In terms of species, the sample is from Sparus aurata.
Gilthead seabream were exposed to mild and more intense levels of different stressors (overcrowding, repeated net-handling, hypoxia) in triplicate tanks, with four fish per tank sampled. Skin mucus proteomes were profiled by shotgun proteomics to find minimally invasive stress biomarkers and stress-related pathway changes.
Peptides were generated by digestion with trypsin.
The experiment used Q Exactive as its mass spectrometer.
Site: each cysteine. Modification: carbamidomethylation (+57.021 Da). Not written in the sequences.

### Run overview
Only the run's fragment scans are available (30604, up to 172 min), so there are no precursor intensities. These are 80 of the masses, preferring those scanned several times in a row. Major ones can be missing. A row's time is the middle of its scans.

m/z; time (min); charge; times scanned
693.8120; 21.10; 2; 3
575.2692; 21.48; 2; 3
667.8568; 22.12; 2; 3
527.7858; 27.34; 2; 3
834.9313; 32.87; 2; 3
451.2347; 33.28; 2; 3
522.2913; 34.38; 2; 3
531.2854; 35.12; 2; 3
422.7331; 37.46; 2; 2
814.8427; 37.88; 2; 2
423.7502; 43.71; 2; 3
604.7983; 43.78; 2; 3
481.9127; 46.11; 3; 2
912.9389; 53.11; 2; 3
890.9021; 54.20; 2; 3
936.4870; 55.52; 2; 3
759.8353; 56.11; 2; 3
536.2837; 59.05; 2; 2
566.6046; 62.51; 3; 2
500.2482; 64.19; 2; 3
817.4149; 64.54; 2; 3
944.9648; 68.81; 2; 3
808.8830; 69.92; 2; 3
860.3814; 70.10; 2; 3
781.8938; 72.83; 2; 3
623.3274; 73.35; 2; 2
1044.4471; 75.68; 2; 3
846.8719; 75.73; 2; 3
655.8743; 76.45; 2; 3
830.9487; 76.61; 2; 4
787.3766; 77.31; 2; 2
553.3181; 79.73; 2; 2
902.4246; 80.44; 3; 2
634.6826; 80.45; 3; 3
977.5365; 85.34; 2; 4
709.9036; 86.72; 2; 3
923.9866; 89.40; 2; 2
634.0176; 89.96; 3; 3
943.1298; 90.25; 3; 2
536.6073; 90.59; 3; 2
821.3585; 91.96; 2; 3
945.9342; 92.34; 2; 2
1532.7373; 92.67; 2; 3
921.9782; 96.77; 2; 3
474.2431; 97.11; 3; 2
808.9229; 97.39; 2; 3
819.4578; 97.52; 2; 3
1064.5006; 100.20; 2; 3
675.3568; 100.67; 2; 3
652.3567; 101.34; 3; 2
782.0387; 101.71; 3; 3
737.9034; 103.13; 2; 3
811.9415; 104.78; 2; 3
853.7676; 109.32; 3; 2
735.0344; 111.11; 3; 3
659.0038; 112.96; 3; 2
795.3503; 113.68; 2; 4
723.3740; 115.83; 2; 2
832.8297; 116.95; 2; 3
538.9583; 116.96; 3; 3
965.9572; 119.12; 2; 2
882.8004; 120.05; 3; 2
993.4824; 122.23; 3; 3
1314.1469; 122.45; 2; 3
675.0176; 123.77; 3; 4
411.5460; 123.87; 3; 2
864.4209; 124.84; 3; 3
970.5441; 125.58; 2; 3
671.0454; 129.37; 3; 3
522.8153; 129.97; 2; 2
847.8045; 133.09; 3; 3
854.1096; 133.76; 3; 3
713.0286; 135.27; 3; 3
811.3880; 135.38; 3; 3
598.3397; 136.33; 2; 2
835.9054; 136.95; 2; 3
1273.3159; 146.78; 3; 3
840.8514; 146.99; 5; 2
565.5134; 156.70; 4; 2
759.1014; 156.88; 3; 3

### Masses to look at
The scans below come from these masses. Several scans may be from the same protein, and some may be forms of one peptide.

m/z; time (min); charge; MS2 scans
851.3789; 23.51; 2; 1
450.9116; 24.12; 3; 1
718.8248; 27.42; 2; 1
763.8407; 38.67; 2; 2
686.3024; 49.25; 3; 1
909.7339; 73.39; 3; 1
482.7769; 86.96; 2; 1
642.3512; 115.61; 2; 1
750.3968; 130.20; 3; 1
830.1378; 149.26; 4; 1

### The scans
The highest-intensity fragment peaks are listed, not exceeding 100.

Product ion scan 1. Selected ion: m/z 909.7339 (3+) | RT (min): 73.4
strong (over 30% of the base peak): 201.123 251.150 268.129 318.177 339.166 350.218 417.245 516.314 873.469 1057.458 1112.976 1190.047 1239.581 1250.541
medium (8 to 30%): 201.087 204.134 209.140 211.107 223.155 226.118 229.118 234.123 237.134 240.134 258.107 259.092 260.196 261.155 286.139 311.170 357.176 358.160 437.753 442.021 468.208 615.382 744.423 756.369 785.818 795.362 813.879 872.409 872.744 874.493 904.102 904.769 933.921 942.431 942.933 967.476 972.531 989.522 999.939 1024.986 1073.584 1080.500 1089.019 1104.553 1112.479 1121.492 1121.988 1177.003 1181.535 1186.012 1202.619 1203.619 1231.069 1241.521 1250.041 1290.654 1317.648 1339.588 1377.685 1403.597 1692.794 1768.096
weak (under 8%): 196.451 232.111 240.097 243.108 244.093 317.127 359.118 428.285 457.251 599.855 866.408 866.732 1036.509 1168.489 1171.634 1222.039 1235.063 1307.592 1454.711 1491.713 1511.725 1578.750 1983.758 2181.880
Ion assignments: 204.134 is y2 | 261.155 is y3 | 318.177 is y4 | 417.245 is y5 | 516.314 is y6 | 615.382 is y7 | 744.423 is y8 | 873.469 is y9 | 972.531 is y10 | 1073.584 is y11 | 1202.619 is y12 | 1317.648 is y13 | 1454.711 is y14 | 1511.725 is y15 | 756.369 is y15 2+ | 813.879 is y16 2+ | 942.431 is y18 2+ | 999.939 is y19 2+ | 1057.458 is y20 2+ | 1121.492 is y21 2+ | 1186.012 is y22 2+ | 1250.041 is y24 2+ | 229.118 is b2 | 286.139 is b3 | 357.176 is b4 | 1983.758 is b18 | 933.921 is y18-NH3 2+ | 1112.479 is y21-H2O 2+ | 1112.976 is y21-NH3 2+ | 1177.003 is y22-H2O 2+ | 1241.521 is y24-NH3 2+ | 211.107 is b2-H2O | 268.129 is b3-H2O | 339.166 is b4-H2O | 468.208 is b5-H2O | 201.123 is a2 | 201.087 is int. AE | 240.097 is int. EQ-H2O | 244.093 is int. QD | 258.107 is int. EQ | 259.092 is int. EE | 358.160 is int. VEE | 359.118 is int. QDD | 942.933 is y18 2+ isotope | 1121.988 is y21 2+ isotope | 1203.619 is y12 isotope | 1250.541 is y24 2+ isotope
Peptide candidates: {"EVGAEQDDQEDGHDETVEEVVVGGGK": "99%"}

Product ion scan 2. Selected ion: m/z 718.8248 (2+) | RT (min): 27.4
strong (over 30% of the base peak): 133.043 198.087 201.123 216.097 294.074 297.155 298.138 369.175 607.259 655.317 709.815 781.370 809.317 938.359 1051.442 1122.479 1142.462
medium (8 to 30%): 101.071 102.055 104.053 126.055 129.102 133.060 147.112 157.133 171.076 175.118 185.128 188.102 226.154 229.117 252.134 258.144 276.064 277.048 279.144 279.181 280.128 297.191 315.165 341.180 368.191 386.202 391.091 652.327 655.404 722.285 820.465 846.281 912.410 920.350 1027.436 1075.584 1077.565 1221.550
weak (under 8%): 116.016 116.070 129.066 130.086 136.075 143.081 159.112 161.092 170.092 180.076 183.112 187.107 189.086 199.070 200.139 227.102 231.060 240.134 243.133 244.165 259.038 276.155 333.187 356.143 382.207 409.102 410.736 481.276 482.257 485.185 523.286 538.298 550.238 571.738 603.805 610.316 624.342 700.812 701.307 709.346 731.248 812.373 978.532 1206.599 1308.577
Ion assignments: 175.118 is y1 | 333.187 is y3 | 550.238 is y5 | 607.259 is y6 | 722.285 is y7 | 809.317 is y8 | 938.359 is y9 | 1051.442 is y10 | 1122.479 is y11 | 1221.550 is y12 | 1308.577 is y13 | 216.097 is b2 | 315.165 is b3 | 386.202 is b4 | 920.350 is y9-H2O | 198.087 is b2-H2O | 199.070 is b2-NH3 | 297.155 is b3-H2O | 298.138 is b3-NH3 | 368.191 is b4-H2O | 369.175 is b4-NH3 | 481.276 is b5-H2O | 482.257 is b5-NH3 | 610.316 is b6-H2O | 812.373 is b8-H2O | 101.071 is a1 | 188.102 is a2 | 709.815 is parent-H2O 2+ | 157.133 is int. AL-CO | 159.112 is int. SV-CO | 185.128 is int. AL | 187.107 is int. SV | 240.134 is int. SVA-H2O | 243.133 is int. LE | 258.144 is int. SVA | 102.055 is imm(E) | 133.043 is imm(C(cam))
Peptide candidates: {"QSVALESDGGCGTR": "99%"}

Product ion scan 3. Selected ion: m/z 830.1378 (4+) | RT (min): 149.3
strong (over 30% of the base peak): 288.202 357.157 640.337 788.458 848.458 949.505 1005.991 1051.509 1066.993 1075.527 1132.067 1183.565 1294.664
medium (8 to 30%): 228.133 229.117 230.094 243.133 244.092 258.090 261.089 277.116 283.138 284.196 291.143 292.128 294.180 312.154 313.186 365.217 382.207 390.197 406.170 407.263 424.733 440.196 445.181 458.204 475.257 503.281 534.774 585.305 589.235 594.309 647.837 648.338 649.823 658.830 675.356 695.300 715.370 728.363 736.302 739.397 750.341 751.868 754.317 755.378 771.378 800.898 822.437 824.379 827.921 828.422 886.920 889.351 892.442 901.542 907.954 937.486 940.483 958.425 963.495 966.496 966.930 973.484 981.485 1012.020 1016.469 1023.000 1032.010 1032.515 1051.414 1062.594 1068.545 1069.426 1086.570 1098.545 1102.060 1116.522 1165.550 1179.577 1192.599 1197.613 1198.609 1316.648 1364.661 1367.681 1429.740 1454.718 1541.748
Ion assignments: none
Peptide candidates: no reliable match

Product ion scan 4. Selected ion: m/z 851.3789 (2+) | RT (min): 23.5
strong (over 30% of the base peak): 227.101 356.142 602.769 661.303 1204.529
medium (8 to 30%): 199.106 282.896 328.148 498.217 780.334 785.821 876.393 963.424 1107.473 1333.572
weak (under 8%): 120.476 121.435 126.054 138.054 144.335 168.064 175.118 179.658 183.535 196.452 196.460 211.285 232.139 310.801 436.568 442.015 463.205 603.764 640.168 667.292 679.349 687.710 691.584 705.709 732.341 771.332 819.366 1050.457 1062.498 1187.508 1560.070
Ion assignments: 175.118 is y1 | 232.139 is y2 | 463.205 is y4 | 661.303 is y6 | 732.341 is y7 | 819.366 is y8 | 876.393 is y9 | 963.424 is y10 | 1050.457 is y11 | 1107.473 is y12 | 1204.529 is y13 | 602.769 is y13 2+ | 1333.572 is y14 | 667.292 is y14 2+ | 780.334 is y16 2+ | 498.217 is b5 | 1187.508 is y13-NH3 | 771.332 is y16-H2O 2+ | 199.106 is int. PT | 227.101 is int. PE | 356.142 is int. PEE
Peptide candidates: {"AAPEEPGSSGSAPTCAGR": "99%"}

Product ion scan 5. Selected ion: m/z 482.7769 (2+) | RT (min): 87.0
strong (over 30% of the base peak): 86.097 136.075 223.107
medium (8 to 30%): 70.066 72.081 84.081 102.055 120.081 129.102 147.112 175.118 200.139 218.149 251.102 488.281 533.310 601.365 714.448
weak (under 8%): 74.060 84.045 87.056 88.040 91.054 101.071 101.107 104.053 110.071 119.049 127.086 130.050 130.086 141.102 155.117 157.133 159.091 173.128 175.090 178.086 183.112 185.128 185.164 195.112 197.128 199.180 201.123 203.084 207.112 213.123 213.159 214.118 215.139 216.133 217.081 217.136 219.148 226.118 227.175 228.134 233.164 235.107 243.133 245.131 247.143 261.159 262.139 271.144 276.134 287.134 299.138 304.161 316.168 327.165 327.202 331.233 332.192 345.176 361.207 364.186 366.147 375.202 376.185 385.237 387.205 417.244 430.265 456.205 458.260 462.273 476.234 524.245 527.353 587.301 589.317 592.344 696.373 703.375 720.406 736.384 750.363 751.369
Ion assignments: 175.118 is y1 | 304.161 is y2 | 417.244 is y3 | 488.281 is y4 | 601.365 is y5 | 714.448 is y6 | 251.102 is b2 | 364.186 is b3 | 287.134 is y2-NH3 | 223.107 is a2 | 157.133 is int. LA-CO | 185.128 is int. LA | 199.180 is int. LL-CO | 215.139 is int. LE-CO | 227.175 is int. LL | 243.133 is int. LE | 84.045 is imm(E-H2O) | 86.097 is imm(L/I) | 102.055 is imm(E) | 136.075 is imm(Y)
Peptide candidates: {"SYLLALER": "99%"}
Likely co-fragmented peptide: VFQFLNAK (2+), giving 147.112 is y1 | 218.149 is y2 | 247.143 is b2 | 332.192 is y3 | 375.202 is b3 | 592.344 is y5 | 720.406 is y6

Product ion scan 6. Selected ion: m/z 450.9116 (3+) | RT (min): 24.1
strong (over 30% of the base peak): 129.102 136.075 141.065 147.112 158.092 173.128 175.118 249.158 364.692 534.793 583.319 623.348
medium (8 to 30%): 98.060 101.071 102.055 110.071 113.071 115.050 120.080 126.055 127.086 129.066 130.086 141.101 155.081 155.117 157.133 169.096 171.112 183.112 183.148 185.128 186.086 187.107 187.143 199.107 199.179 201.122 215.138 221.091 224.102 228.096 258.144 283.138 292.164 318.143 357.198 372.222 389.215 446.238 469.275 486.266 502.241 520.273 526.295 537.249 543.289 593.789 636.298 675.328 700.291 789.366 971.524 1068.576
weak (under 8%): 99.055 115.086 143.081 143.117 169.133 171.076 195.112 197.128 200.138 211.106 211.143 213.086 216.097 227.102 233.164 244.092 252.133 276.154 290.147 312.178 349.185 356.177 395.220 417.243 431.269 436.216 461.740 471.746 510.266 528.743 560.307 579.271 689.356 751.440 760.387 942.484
Ion assignments: 147.112 is y1 | 372.222 is y4 | 469.275 is y5 | 526.295 is y6 | 623.348 is y7 | 312.178 is y7 2+ | 751.440 is y8 | 971.524 is y10 | 486.266 is y10 2+ | 1068.576 is y11 | 534.793 is y11 2+ | 583.319 is y12 2+ | 389.215 is y12 3+ | 186.086 is b2 | 283.138 is b3 | 364.692 is b7 2+ | 129.102 is y1-H2O | 130.086 is y1-NH3 | 200.138 is y2-H2O | 201.122 is y2-NH3 | 258.144 is y3-NH3 | 356.177 is b7-NH3 2+ | 158.092 is a2 | 252.133 is int. PPG | 318.143 is int. PGY | 349.185 is int. GYK | 446.238 is int. PGYK | 543.289 is int. PPGYK | 136.075 is imm(Y)
Peptide candidates: {"NAPPGYKPGPPGAK": "99%"}

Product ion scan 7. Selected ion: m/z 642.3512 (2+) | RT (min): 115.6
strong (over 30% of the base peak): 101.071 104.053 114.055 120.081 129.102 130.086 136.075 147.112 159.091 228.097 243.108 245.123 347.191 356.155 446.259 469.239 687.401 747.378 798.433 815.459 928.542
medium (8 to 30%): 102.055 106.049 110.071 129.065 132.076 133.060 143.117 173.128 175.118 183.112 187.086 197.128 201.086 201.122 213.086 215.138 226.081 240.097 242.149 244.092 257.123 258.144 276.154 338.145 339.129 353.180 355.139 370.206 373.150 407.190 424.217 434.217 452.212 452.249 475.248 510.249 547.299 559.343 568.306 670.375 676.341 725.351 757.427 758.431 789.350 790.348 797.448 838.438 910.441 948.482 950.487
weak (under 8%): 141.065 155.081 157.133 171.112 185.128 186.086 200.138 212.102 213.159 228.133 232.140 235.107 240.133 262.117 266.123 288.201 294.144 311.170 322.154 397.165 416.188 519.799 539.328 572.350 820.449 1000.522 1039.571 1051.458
Ion assignments: 147.112 is y1 | 276.154 is y2 | 347.191 is y3 | 446.259 is y4 | 559.343 is y5 | 687.401 is y6 | 815.459 is y7 | 928.542 is y8 | 114.055 is b1 | 228.097 is b2 | 356.155 is b3 | 469.239 is b4 | 725.351 is b6 | 838.438 is b7 | 129.102 is y1-H2O | 130.086 is y1-NH3 | 258.144 is y2-H2O | 670.375 is y6-NH3 | 797.448 is y7-H2O | 798.433 is y7-NH3 | 1039.571 is y9-NH3 | 519.799 is y9-H2O 2+ | 338.145 is b3-H2O | 339.129 is b3-NH3 | 452.212 is b4-NH3 | 370.206 is int. QLQ | 101.071 is imm(Q) | 102.055 is imm(E)
Peptide candidates: {"(ac)-ANQLQQLVAEK": "99%"}
Likely co-fragmented peptide: EGWYAELGAMR (2+), giving 175.118 is y1 | 373.150 is b3 | 434.217 is y4 | 547.299 is y5 | 676.341 is y6 | 747.378 is y7 | 910.441 is y8

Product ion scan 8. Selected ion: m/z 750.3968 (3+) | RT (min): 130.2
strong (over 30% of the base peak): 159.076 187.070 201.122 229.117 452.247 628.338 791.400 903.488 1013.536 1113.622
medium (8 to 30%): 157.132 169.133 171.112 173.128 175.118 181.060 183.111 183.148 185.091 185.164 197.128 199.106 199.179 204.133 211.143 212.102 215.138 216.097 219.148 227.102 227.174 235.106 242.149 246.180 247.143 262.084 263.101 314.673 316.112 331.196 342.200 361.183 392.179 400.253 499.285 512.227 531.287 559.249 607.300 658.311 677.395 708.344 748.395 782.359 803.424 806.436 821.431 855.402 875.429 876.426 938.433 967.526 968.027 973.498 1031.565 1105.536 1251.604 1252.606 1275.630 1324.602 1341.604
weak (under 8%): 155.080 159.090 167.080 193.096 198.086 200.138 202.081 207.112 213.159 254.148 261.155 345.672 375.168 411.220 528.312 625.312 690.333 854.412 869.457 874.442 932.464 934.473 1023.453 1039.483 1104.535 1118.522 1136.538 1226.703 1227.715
Ion assignments: 246.180 is y2 | 173.128 is y3 2+ | 677.395 is y6 | 806.436 is y7 | 903.488 is y8 | 452.247 is y8 2+ | 1113.622 is y10 | 1226.703 is y11 | 967.526 is y17 2+ | 187.070 is b2 | 316.112 is b3 | 512.227 is b5 | 625.312 is b6 | 1023.453 is b9 | 1136.538 is b10 | 607.300 is b6-H2O | 1118.522 is b10-H2O | 159.076 is a2 | 559.249 is int. PEGFQ | 658.311 is int. PEGFQV | 708.344 is int. PVICHT | 968.027 is y17 2+ isotope | 1227.715 is y11 isotope
Peptide candidates: {"DAEPVICHTLPLPEGFQVVK": "90%"}

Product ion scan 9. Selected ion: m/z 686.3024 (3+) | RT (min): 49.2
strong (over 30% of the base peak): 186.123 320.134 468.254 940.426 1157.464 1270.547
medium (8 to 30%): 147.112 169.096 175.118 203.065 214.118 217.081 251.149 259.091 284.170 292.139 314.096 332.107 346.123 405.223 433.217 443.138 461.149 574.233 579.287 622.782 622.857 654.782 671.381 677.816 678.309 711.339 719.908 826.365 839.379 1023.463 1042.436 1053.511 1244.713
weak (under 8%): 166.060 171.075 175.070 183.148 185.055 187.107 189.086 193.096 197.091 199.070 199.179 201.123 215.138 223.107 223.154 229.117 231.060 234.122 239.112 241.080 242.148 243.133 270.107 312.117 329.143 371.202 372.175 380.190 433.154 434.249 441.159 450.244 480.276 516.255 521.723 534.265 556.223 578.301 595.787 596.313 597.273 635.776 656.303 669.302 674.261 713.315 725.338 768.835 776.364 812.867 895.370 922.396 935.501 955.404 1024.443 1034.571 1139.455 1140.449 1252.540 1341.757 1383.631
Ion assignments: 147.112 is y1 | 284.170 is y2 | 371.202 is y3 | 468.254 is y4 | 596.313 is y5 | 711.339 is y6 | 826.365 is y7 | 955.404 is y8 | 1042.436 is y9 | 521.723 is y9 2+ | 1157.464 is y10 | 1270.547 is y11 | 635.776 is y11 2+ | 1383.631 is y12 | 922.396 is y16 2+ | 214.118 is b2 | 329.143 is b3 | 674.261 is b6 | 450.244 is y4-H2O | 578.301 is y5-H2O | 579.287 is y5-NH3 | 1139.455 is y10-H2O | 1140.449 is y10-NH3 | 1252.540 is y11-H2O | 197.091 is b2-NH3 | 312.117 is b3-NH3 | 186.123 is a2 | 314.096 is int. DSE-H2O | 332.107 is int. DSE | 346.123 is int. SEE | 372.175 is int. EEI | 461.149 is int. DSEE
Peptide candidates: {"NVDSEEILDSEDDQPSHK": "99%"}

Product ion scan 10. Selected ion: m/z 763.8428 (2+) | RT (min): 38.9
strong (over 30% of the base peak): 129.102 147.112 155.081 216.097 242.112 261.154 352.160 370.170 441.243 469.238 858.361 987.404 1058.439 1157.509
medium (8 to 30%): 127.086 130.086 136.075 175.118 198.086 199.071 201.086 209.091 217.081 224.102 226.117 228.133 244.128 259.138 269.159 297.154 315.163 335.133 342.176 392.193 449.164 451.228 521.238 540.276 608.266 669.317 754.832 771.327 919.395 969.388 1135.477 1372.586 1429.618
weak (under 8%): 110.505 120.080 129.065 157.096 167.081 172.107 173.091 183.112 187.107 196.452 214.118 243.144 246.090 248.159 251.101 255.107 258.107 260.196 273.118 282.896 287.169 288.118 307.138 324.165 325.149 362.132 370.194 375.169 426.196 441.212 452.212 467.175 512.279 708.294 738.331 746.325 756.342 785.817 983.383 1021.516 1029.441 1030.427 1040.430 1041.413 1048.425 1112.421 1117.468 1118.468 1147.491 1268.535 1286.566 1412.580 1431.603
Ion assignments: 147.112 is y1 | 261.154 is y2 | 392.193 is y3 | 521.238 is y4 | 608.266 is y5 | 771.327 is y6 | 858.361 is y7 | 987.404 is y8 | 1058.439 is y9 | 1157.509 is y10 | 1372.586 is y12 | 1429.618 is y13 | 155.081 is b2 | 242.112 is b3 | 370.170 is b4 | 469.238 is b5 | 540.276 is b6 | 669.317 is b7 | 756.342 is b8 | 1135.477 is b11 | 129.102 is y1-H2O | 130.086 is y1-NH3 | 243.144 is y2-H2O | 244.128 is y2-NH3 | 375.169 is y3-NH3 | 969.388 is y8-H2O | 1040.430 is y9-H2O | 1041.413 is y9-NH3 | 1268.535 is y11-NH3 | 1412.580 is y13-NH3 | 224.102 is b3-H2O | 352.160 is b4-H2O | 451.228 is b5-H2O | 452.212 is b5-NH3 | 738.331 is b8-H2O | 1117.468 is b11-H2O | 127.086 is a2 | 214.118 is a3 | 342.176 is a4 | 441.243 is a5 | 512.279 is a6 | 754.832 is parent-H2O 2+ | 173.091 is int. AE-CO | 198.086 is int. SQ-H2O | 199.071 is int. ES-H2O | 201.086 is int. AE | 216.097 is int. SQ | 217.081 is int. ES | 228.133 is int. QV | 246.090 is int. MN | 251.101 is int. SY | 255.107 is int. GSQ-H2O | 273.118 is int. GSQ | 288.118 is int. AES | 297.154 is int. SQV-H2O | 315.163 is int. SQV | 467.175 is int. ESYS | 136.075 is imm(Y) | 1118.468 is b11-H2O isotope
Peptide candidates: {"PGSQVAESYSEMNK": "99%"}

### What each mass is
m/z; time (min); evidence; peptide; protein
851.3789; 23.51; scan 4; AAPEEPGSSGSAPTCAGR; Zgc:100829 (A0A671V0J7)
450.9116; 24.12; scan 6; NAPPGYKPGPPGAK; SART3
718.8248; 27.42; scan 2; QSVALESDGGCGTR; PCTP
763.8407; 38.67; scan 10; PGSQVAESYSEMNK; CORO2A
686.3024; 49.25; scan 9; NVDSEEILDSEDDQPSHK; apol1
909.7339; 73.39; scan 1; EVGAEQDDQEDGHDETVEEVVVGGGK; CTCF
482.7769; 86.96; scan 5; SYLLALER; SART3
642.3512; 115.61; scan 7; (ac)-ANQLQQLVAEK; rpz4
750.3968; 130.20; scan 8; DAEPVICHTLPLPEGFQVVK; CTCF
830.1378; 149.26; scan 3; not assigned; -

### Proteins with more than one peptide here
- Scans 1 and 8: 2 peptides of Transcriptional repressor CTCF (CTCF, A0A671YNQ7). These scans cover residues 126-145 and 700-725 of its 762 residues.
- Scans 5 and 6: 2 peptides of Spliceosome associated factor 3, U4/U6 recycling protein (SART3, A0A671X2E6). These scans cover residues 366-373 and 650-663 of its 950 residues.